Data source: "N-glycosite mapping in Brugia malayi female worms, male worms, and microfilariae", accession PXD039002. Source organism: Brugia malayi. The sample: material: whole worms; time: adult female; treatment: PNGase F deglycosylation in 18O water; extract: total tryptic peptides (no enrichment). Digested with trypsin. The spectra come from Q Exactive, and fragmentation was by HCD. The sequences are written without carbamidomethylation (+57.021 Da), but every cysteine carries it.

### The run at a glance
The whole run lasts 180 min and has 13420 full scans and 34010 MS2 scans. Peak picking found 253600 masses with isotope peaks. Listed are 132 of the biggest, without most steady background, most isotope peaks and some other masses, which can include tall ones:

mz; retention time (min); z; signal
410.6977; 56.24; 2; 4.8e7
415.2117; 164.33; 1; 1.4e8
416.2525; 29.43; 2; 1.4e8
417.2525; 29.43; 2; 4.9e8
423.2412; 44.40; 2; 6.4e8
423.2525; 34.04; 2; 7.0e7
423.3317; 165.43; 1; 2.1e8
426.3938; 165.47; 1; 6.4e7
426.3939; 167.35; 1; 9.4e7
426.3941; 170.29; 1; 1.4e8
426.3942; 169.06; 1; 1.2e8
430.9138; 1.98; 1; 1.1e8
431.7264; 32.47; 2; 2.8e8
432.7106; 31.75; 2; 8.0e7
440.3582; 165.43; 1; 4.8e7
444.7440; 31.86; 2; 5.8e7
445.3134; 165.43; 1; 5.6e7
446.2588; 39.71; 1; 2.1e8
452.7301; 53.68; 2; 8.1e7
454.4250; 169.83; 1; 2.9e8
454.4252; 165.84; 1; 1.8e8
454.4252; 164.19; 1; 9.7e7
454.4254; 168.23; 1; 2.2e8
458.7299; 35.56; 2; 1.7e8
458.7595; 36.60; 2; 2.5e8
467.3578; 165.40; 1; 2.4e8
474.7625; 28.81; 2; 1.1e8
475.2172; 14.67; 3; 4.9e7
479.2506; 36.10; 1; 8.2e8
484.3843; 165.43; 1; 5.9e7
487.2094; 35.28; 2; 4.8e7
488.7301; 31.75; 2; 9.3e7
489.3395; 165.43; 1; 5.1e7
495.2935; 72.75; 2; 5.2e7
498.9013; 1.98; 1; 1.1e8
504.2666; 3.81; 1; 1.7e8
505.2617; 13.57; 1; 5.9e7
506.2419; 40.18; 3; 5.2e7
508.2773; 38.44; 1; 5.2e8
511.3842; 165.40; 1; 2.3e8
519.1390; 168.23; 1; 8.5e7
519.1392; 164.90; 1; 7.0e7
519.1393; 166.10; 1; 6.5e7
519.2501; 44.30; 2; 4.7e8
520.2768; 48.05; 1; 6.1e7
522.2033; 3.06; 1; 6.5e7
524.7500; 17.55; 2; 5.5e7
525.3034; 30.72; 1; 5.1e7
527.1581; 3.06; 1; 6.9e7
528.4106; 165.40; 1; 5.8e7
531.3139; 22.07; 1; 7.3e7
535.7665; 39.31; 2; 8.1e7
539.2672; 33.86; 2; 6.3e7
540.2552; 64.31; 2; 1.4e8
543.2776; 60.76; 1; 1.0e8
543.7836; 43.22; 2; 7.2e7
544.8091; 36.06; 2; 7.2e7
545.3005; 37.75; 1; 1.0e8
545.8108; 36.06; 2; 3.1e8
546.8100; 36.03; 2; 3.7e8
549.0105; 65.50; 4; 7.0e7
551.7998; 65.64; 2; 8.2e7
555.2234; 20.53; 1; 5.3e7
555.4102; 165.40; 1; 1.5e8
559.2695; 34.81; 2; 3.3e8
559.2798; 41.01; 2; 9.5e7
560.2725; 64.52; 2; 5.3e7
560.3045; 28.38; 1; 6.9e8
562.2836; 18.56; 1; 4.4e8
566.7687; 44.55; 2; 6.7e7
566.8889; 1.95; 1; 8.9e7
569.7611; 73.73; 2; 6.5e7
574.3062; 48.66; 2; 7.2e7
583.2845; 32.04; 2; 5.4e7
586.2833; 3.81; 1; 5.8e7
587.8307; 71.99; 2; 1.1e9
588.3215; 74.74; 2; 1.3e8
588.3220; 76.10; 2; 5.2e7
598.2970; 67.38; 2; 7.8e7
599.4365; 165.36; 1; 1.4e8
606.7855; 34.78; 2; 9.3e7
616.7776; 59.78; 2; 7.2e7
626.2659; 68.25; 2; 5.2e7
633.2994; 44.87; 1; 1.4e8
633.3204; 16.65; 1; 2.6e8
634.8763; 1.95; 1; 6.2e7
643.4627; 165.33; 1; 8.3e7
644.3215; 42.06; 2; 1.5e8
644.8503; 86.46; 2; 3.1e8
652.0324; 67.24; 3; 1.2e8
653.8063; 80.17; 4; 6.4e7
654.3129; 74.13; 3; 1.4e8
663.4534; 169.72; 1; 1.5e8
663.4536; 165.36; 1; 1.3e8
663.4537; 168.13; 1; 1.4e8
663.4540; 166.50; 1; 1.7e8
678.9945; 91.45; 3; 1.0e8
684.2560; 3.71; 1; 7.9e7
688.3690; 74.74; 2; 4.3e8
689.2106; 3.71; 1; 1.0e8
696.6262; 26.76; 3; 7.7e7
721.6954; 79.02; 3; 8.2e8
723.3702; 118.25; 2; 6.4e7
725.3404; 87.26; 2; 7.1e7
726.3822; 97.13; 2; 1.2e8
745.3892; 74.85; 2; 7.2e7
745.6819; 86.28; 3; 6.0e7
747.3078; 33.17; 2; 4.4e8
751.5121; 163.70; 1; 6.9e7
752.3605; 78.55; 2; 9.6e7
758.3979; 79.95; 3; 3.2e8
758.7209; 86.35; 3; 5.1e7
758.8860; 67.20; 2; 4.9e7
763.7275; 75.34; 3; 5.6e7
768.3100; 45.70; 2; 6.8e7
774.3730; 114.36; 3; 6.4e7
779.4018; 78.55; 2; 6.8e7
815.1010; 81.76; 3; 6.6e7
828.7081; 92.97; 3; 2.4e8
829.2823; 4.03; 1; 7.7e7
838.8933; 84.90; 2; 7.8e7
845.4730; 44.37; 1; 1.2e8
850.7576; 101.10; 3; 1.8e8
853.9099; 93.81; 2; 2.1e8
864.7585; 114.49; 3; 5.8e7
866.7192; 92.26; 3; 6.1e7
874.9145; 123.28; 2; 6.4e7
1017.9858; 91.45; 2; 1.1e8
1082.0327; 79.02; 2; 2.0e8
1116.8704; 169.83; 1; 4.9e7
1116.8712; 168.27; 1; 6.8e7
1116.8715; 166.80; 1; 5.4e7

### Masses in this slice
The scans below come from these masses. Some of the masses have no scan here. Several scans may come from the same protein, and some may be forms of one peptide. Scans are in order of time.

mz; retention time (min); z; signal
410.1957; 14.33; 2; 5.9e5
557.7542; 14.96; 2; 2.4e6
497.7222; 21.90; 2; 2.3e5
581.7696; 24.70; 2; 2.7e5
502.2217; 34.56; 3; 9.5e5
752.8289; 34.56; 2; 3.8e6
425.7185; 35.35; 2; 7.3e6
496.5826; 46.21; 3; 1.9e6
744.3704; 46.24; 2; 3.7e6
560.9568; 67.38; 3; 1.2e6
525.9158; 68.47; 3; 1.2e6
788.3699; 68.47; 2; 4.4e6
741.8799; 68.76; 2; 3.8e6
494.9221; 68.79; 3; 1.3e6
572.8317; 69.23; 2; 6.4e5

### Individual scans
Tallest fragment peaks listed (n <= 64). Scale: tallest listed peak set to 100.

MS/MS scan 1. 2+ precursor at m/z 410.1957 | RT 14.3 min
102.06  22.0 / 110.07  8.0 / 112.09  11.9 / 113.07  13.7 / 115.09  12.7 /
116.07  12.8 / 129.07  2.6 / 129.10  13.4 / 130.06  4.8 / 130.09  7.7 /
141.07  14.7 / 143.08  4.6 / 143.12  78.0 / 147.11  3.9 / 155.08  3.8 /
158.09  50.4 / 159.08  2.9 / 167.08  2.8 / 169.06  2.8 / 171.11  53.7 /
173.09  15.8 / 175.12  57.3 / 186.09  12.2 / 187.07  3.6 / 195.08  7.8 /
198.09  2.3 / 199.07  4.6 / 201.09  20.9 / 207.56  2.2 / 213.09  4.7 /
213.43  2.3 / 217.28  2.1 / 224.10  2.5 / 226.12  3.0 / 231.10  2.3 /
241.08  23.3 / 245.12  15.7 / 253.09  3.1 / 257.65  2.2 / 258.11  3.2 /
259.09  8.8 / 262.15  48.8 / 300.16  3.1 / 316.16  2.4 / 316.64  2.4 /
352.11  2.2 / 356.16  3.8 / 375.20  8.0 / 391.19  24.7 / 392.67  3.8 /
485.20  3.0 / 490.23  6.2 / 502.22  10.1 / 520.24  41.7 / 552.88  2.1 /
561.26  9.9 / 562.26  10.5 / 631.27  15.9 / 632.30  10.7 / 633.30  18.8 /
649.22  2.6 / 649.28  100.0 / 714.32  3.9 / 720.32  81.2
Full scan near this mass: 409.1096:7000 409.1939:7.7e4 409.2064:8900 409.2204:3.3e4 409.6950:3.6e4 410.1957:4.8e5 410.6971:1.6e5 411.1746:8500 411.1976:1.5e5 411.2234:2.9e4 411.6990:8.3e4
Assignment: VAEEESR [secure]
From: BMA-MYO-3 (Bma-myo-3, A0A1P6BIP7)
Matched peaks: 102.06: immonium E; 112.09: immonium R-NH3; 143.12: a2; 158.09: y1-NH3; 171.11: b2; 173.09: int(AE-CO); 175.12: y1; 201.09: int(AE); 231.10: int(EE-CO); 241.08: int(EE-H2O); 245.12: y2-NH3; 259.09: int(EE); 262.15: y2; 300.16: b3; 391.19: y3; 502.22: y4-H2O; 520.24: y4; 631.27: y5-H2O; 649.28: y5; 720.32: y6
Likely also present: NAAADAER, 2+, precursor 409.19. Ions: 186.09: b2; 375.20: y3; 490.23: y4; 561.26: y5; 632.30: y6

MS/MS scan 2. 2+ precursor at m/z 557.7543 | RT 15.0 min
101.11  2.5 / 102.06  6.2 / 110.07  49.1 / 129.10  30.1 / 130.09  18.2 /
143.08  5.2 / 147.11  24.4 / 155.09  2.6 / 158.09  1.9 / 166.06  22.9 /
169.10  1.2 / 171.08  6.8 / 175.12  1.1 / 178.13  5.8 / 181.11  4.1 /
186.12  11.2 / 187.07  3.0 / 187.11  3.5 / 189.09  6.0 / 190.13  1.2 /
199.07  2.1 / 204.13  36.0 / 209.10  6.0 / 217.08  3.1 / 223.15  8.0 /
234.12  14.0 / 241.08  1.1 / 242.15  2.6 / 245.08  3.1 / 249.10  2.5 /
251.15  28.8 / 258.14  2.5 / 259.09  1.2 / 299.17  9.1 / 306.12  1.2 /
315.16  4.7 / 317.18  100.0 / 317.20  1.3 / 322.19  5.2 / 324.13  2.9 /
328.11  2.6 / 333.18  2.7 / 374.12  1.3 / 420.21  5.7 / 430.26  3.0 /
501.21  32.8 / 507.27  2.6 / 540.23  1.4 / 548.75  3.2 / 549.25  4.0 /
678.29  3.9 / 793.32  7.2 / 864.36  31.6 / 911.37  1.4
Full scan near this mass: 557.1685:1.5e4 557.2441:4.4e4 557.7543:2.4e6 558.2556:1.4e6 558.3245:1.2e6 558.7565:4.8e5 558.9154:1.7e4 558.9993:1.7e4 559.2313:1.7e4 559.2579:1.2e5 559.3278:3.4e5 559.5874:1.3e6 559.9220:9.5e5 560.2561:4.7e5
Assignment: IHADEESEGK [secure]
From: BMA-MYO-3 (Bma-myo-3, A0A1P6BIP7)
Matched peaks: 101.11: immonium K; 102.06: immonium E; 110.07: immonium H; 129.10: y1-H2O; 130.09: y1-NH3; 147.11: y1; 181.11: int(HA-CO); 186.12: y2-H2O; 187.07: int(AD); 187.11: y2-NH3; 189.09: int(ES-CO); 199.07: int(ES-H2O); 204.13: y2; 209.10: int(HA); 217.08: int(ES); 223.15: a2; 241.08: int(EE-H2O); 245.08: int(DE); 251.15: b2; 259.09: int(EE); 315.16: y3-H2O; 322.19: b3; 324.13: int(HAD); 333.18: y3; 374.12: int(DEE); 420.21: y4; 501.21: y9++; 548.75: precursor-H2O++; 549.25: y5; 678.29: y6; 793.32: y7; 864.36: y8; 911.37: b8

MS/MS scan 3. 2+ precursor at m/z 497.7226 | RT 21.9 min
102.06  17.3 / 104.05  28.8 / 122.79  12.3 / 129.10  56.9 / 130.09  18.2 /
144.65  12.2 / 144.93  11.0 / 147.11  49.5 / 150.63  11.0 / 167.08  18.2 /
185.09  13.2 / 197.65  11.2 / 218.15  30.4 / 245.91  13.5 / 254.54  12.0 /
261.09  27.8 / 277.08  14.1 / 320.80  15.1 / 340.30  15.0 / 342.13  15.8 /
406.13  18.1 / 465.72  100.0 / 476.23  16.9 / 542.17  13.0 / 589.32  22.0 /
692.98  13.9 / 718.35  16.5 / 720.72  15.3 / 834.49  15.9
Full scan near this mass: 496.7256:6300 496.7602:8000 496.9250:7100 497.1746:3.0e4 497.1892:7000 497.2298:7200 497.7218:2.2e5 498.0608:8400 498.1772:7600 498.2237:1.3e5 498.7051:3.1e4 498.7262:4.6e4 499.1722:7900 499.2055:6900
Assignment: M(+15.99)EEIEEAK [probable]
From: BMA-MYO-3 (Bma-myo-3, A0A1P6BIP7)
Matched peaks: 102.06: immonium E; 104.05: immonium M; 129.10: y1-H2O; 130.09: y1-NH3; 147.11: y1; 218.15: y2; 277.08: b2; 342.13: b3-CH4SO; 406.13: b3; 465.72: precursor-CH4SO++; 476.23: y4; 589.32: y5

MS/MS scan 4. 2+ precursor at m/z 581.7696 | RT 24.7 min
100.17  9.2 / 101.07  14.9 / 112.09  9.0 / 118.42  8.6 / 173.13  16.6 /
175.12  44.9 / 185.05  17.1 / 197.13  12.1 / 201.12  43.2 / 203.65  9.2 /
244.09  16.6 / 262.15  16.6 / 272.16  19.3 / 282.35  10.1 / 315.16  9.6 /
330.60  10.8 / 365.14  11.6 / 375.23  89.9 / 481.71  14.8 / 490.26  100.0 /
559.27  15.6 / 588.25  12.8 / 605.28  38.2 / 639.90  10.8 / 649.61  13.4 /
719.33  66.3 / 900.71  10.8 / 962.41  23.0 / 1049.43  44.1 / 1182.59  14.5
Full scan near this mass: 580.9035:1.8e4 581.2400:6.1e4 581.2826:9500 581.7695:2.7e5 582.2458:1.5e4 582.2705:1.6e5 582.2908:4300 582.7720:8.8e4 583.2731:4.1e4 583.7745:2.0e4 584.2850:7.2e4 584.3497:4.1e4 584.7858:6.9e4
Assignment: LSNENN(+0.98)DLSR [secure]
From: BMA-MYO-3 (Bma-myo-3, A0A1P6BIP7)
Matched peaks: 112.09: immonium R-NH3; 173.13: a2; 175.12: y1; 201.12: b2; 244.09: int(NE); 262.15: y2; 315.16: b3; 375.23: y3; 481.71: y8++; 490.26: y4; 588.25: y5-NH3; 605.28: y5; 719.33: y6; 962.41: y8; 1049.43: y9

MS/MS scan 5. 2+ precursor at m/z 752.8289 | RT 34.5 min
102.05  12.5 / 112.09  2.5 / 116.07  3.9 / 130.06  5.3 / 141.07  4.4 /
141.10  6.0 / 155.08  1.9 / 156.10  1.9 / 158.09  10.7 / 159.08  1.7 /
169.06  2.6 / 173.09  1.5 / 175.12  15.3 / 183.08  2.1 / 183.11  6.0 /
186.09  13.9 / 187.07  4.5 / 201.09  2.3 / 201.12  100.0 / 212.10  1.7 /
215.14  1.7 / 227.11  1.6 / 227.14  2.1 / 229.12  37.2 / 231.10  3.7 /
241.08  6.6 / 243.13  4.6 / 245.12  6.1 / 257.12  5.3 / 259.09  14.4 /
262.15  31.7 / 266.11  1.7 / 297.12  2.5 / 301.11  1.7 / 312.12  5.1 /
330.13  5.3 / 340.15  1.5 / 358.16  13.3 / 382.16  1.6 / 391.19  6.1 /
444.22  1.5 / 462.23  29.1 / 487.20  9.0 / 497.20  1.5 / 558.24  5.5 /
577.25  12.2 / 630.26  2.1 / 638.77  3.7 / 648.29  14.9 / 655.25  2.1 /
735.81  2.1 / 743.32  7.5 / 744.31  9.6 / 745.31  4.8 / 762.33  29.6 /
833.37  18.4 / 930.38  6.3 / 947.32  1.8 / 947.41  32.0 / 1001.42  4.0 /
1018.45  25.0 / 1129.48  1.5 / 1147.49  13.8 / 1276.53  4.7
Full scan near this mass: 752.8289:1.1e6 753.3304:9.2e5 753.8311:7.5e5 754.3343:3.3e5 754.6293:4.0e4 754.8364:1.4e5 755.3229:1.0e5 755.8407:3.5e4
Assignment: DLEEANANADAESR [secure]
From: BMA-MYO-3 (Bma-myo-3, A0A1P6BIP7)
Matched peaks: 102.05: immonium E; 112.09: immonium R-NH3; 158.09: y1-NH3; 159.08: int(AD-CO); 173.09: int(EA-CO); 175.12: y1; 183.08: int(EA-H2O); 186.09: int(AN); 187.07: int(AD); 201.09: int(EA); 201.12: a2; 215.14: int(LE-CO); 229.12: b2; 231.10: int(EE-CO); 241.08: int(EE-H2O); 243.13: int(LE); 245.12: y2-NH3; 257.12: int(ANA); 259.09: int(EE); 262.15: y2; 301.11: int(NAD); 312.12: int(EEA-H2O); 330.13: int(EEA); 340.15: b3-H2O; 358.16: b3; 391.19: y3; 444.22: y4-H2O; 462.23: y4; 487.20: b4; 558.24: b5; 577.25: y5; 630.26: y12-NH3++; 638.77: y12++; 648.29: y6; 655.25: b6-NH3; 743.32: b7; 744.31: precursor-NH3++; 745.31: y7-NH3; 762.33: y7; 833.37: y8; 930.38: y9-NH3; 947.41: y9; 1001.42: y10-NH3; 1018.45: y10; 1129.48: y11-H2O; 1147.49: y11; 1276.53: y12

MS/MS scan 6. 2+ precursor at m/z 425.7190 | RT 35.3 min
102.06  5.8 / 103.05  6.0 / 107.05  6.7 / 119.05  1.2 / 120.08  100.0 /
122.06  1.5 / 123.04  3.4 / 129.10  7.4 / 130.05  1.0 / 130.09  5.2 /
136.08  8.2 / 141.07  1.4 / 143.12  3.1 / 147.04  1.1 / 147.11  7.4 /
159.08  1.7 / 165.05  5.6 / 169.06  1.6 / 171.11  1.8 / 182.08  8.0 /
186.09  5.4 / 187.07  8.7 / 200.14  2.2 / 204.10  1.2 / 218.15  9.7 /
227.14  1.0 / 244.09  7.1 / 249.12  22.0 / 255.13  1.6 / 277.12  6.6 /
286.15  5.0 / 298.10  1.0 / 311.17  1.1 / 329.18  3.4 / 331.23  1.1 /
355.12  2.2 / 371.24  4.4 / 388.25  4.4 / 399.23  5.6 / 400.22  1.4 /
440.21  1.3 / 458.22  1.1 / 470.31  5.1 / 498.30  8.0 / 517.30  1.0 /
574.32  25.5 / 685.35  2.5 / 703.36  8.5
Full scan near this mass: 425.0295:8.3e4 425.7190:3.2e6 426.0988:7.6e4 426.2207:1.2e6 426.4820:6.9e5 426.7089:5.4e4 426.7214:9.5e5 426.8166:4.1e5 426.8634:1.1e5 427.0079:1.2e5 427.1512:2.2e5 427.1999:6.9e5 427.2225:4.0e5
Assignment: FEGEGLAK [secure]
From: BMA-MYO-3 (Bma-myo-3, A0A1P6BIP7)
Matched peaks: 102.06: immonium E; 120.08: immonium F; 129.10: y1-H2O; 130.09: y1-NH3; 143.12: int(GL-CO); 147.11: y1; 159.08: int(EG-CO); 169.06: int(EG-H2O); 171.11: int(GL); 187.07: int(EG); 200.14: y2-H2O; 218.15: y2; 244.09: int(GEG); 249.12: a2; 277.12: b2; 331.23: y3; 388.25: y4; 517.30: y5; 574.32: y6; 685.35: y7-H2O; 703.36: y7

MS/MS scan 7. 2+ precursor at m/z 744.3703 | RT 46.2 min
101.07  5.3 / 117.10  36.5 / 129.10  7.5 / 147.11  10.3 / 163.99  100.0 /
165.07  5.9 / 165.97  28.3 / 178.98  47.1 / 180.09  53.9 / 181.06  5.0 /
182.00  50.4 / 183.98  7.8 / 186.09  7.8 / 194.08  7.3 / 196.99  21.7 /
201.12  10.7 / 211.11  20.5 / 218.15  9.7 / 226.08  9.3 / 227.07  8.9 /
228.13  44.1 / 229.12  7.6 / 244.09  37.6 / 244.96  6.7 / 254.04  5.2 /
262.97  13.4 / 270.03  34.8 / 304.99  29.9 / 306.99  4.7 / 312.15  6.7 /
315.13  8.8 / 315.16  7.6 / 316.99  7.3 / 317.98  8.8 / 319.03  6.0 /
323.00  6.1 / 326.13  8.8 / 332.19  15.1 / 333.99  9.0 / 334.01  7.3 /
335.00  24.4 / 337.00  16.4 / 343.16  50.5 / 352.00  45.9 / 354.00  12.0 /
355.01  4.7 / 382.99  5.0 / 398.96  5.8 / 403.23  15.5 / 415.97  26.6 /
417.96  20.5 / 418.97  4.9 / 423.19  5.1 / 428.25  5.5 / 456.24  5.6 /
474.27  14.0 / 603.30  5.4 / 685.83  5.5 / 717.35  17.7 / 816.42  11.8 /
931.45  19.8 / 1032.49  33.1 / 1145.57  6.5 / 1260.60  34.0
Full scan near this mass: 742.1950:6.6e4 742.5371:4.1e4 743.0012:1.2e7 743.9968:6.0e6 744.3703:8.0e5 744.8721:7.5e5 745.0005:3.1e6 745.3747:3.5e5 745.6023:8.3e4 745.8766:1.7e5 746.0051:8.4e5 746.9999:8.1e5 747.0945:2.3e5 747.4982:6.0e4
Assignment: VQDLTDVNEAANAK [secure]
From: BMA-MYO-3 (Bma-myo-3, A0A1P6BIP7)
Matched peaks: 101.07: immonium Q; 129.10: y1-H2O; 147.11: y1; 201.12: y2-NH3; 211.11: b2-NH3; 218.15: y2; 228.13: b2; 315.13: int(NEA); 315.16: a3; 326.13: b3-NH3; 332.19: y3; 343.16: b3; 403.23: y4; 428.25: a4; 456.24: b4; 474.27: y5; 603.30: y6; 685.83: y13-H2O++; 717.35: y7; 816.42: y8; 931.45: y9; 1032.49: y10; 1145.57: y11; 1260.60: y12

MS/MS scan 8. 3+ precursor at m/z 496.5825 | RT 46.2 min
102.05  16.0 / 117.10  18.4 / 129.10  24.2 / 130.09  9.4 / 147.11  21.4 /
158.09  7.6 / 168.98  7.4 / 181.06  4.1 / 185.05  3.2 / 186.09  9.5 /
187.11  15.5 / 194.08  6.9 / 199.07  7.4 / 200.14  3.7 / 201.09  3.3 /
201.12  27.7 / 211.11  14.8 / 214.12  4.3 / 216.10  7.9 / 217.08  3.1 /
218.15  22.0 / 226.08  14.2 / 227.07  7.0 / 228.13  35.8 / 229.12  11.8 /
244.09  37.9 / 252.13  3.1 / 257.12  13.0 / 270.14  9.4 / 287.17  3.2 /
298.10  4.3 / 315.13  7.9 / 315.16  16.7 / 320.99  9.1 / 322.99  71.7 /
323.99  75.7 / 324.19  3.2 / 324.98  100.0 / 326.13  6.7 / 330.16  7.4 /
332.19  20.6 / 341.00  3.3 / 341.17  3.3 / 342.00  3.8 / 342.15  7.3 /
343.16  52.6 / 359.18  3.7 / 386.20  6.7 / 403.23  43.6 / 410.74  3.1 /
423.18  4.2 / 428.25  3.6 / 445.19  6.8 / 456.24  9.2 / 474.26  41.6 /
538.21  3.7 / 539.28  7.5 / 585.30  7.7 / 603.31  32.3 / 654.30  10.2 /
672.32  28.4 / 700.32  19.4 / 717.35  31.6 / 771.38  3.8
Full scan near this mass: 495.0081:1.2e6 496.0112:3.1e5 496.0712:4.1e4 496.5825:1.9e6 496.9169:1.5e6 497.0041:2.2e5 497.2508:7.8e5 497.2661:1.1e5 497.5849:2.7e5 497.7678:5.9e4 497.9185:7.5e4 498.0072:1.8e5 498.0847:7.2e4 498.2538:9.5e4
Same neutral mass as scan 7, at another charge and at about the same time. Recurring here: that scan's b4, y1, y2, y3, y4, y5, y6 and y7.
Assignment: VQDLTDVNEAANAK [secure]
From: BMA-MYO-3 (Bma-myo-3, A0A1P6BIP7)
Matched peaks: 102.05: immonium E; 129.10: y1-H2O; 130.09: y1-NH3; 147.11: y1; 158.09: int(AN-CO); 186.09: int(AN); 199.07: int(TD-H2O); 200.14: a2; 201.09: int(EA); 201.12: y2-NH3; 211.11: b2-NH3; 214.12: int(VN); 216.10: int(QD-CO); 217.08: int(TD); 218.15: y2; 228.13: b2; 229.12: int(DL); 244.09: int(QD); 257.12: int(AAN); 315.13: int(NEA); 315.16: a3; 326.13: b3-NH3; 330.16: int(DLT); 332.19: y3; 343.16: b3; 359.18: y7++; 386.20: y4-NH3; 403.23: y4; 428.25: a4; 445.19: int(DLTD); 456.24: b4; 474.26: y5; 539.28: b5-H2O; 585.30: y6-H2O; 603.31: y6; 654.30: b6-H2O; 672.32: b6; 700.32: y7-NH3; 717.35: y7; 771.38: b7

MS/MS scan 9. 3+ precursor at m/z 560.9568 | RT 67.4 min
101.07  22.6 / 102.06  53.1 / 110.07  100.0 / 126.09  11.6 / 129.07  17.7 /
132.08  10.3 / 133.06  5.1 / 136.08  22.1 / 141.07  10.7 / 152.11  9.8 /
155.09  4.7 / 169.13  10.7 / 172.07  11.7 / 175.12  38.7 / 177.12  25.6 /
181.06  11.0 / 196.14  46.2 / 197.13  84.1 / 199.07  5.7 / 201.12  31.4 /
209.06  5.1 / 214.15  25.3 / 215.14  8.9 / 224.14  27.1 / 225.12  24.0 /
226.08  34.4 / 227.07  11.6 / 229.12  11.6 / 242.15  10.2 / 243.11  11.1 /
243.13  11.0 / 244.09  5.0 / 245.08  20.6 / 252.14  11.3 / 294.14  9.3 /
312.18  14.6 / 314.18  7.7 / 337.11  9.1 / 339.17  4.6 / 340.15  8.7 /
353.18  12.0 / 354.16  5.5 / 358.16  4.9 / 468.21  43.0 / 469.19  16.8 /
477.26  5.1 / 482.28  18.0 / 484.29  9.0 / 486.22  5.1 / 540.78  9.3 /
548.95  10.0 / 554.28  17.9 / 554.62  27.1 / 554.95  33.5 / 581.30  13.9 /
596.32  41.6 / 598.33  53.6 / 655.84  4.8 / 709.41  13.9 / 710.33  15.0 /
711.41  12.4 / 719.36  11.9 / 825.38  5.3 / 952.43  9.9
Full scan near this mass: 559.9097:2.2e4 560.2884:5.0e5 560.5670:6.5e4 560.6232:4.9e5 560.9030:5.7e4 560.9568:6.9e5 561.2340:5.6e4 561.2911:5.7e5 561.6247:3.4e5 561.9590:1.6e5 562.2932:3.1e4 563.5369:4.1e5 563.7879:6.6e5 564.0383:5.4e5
Assignment: QLEDLENQINGLHR picked at isotope +2 [secure]
From: BMA-MYO-3 (Bma-myo-3, A0A1P6BIP7)
Matched peaks: 101.07: a1; 102.06: immonium E; 110.07: immonium H; 172.07: int(NG); 175.12: y1; 201.12: int(DL-CO); 214.15: a2; 215.14: int(LE-CO); 224.14: b2-H2O; 225.12: b2-NH3; 226.08: int(EN-H2O); 227.07: int(ED-H2O); 229.12: int(DL); 242.15: b2; 243.11: int(NQ); 243.13: int(LE); 244.09: int(EN); 245.08: int(ED); 312.18: y2; 340.15: int(LED-H2O); 353.18: b3-H2O; 354.16: b3-NH3; 358.16: int(LED); 468.21: b4-H2O; 469.19: b4-NH3; 482.28: y4; 486.22: b4; 540.78: y9++; 554.28: precursor-H2O+++; 554.62: precursor-H2O+++ isotope; 554.95: precursor-H2O+++ 2nd isotope; 581.30: b5-H2O; 596.32: y5; 709.41: y6; 710.33: b6-H2O; 719.36: y12++; 952.43: b8-H2O

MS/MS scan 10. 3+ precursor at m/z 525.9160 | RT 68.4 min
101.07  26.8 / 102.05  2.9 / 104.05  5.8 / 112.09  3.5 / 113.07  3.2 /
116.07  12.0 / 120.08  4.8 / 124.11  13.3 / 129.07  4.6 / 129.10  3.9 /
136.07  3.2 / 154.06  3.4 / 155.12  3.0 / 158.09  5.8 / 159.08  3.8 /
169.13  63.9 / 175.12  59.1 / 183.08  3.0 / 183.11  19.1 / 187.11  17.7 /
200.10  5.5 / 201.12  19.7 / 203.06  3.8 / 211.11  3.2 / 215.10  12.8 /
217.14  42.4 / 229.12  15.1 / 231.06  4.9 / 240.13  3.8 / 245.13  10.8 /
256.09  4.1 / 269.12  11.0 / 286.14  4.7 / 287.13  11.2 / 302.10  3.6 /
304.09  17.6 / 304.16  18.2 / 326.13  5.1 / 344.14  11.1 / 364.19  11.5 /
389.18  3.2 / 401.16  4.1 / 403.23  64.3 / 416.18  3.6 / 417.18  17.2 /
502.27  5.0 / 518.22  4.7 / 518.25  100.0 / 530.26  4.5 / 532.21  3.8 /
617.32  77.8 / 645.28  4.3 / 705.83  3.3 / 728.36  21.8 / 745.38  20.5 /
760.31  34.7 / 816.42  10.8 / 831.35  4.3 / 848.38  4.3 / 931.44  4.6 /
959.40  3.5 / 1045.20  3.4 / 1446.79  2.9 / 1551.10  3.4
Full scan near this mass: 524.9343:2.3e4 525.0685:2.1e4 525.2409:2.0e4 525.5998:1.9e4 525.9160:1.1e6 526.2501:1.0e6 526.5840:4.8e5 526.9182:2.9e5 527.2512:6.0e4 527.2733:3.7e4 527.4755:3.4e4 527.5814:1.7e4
Assignment: LMGDLDDAQVDVER [secure]
From: BMA-MYO-3 (Bma-myo-3, A0A1P6BIP7)
Matched peaks: 101.07: immonium Q; 102.05: immonium E; 104.05: immonium M; 112.09: immonium R-NH3; 158.09: y1-NH3; 175.12: y1; 187.11: int(VD-CO); 200.10: int(AQ); 201.12: int(DL-CO); 203.06: int(DD-CO); 215.10: int(VD); 217.14: a2; 229.12: int(DL); 231.06: int(DD); 245.13: b2; 286.14: int(GDL); 287.13: y2-NH3; 302.10: int(DDA); 304.09: int(MGD); 304.16: y2; 344.14: int(DLD); 364.19: y6-H2O++; 389.18: a4; 401.16: int(GDLD); 403.23: y3; 417.18: b4; 502.27: a5; 518.25: y4; 530.26: b5; 617.32: y5; 645.28: b6; 728.36: y6-NH3; 745.38: y6; 760.31: b7; 816.42: y7; 831.35: b8; 931.44: y8; 959.40: b9

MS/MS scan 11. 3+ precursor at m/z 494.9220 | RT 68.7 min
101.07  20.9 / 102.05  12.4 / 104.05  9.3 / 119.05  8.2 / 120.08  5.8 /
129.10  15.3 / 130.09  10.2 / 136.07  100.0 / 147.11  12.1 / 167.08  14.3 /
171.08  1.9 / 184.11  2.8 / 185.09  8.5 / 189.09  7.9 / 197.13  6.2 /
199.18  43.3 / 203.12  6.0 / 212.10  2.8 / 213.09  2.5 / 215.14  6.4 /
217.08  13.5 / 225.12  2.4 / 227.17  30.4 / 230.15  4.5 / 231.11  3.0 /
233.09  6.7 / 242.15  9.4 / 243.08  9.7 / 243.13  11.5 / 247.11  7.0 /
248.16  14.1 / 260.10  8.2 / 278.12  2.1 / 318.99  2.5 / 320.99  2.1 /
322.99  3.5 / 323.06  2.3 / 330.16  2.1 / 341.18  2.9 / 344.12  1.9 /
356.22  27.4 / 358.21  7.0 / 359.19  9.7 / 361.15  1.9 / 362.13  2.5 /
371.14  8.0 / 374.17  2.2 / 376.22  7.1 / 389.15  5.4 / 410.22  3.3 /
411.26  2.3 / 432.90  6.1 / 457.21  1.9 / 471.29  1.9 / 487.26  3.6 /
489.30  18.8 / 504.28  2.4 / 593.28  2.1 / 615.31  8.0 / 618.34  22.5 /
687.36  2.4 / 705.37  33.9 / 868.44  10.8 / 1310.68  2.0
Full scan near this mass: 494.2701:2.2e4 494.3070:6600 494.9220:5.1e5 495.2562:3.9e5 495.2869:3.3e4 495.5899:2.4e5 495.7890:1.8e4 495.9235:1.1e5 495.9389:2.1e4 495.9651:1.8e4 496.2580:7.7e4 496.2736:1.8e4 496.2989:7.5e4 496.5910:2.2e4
Assignment: LLEMQYSELQTK [secure]
From: BMA-MYO-3 (Bma-myo-3, A0A1P6BIP7)
Matched peaks: 101.07: immonium Q; 102.05: immonium E; 104.05: immonium M; 129.10: y1-H2O; 130.09: y1-NH3; 136.07: immonium Y; 147.11: y1; 189.09: int(SE-CO); 199.18: a2; 215.14: int(LE-CO); 217.08: int(SE); 225.12: int(LE-H2O); 227.17: b2; 230.15: y2-H2O; 242.15: int(LQ); 243.13: int(LE); 248.16: y2; 260.10: int(MQ); 330.16: int(SEL); 356.22: b3; 358.21: y3-H2O; 359.19: y3-NH3; 371.14: int(EMQ-H2O); 374.17: int(LEM); 376.22: y3; 389.15: int(EMQ); 471.29: y4-H2O; 487.26: b4; 489.30: y4; 615.31: b5; 618.34: y5; 687.36: y6-H2O; 705.37: y6; 868.44: y7

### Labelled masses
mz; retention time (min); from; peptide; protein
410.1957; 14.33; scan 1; VAEEESR; Bma-myo-3
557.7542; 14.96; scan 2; IHADEESEGK; Bma-myo-3
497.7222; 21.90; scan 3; M(+15.99)EEIEEAK; Bma-myo-3
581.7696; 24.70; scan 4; LSNENN(+0.98)DLSR; Bma-myo-3
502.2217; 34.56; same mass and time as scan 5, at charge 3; DLEEANANADAESR; Bma-myo-3
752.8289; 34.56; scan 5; DLEEANANADAESR; Bma-myo-3
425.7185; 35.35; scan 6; FEGEGLAK; Bma-myo-3
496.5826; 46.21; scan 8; VQDLTDVNEAANAK; Bma-myo-3
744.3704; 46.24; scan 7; VQDLTDVNEAANAK; Bma-myo-3
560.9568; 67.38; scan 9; QLEDLENQINGLHR picked at isotope +2; Bma-myo-3
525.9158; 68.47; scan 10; LMGDLDDAQVDVER; Bma-myo-3
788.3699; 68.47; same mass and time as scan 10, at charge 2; LMGDLDDAQVDVER; Bma-myo-3
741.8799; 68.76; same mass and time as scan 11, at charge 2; LLEMQYSELQTK; Bma-myo-3
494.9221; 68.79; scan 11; LLEMQYSELQTK; Bma-myo-3
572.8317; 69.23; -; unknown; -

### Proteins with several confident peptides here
- Scans 1, 2, 3, 4, 5, 6, 7, 8, 9, 10 and 11: 10 peptides of BMA-MYO-3 (Bma-myo-3, A0A1P6BIP7). These scans cover residues 1241-1254, 1265-1276, 1294-1317, 1332-1338, 1359-1368, 1389-1404, 1411-1424 and 1435-1448 of its 1965 residues.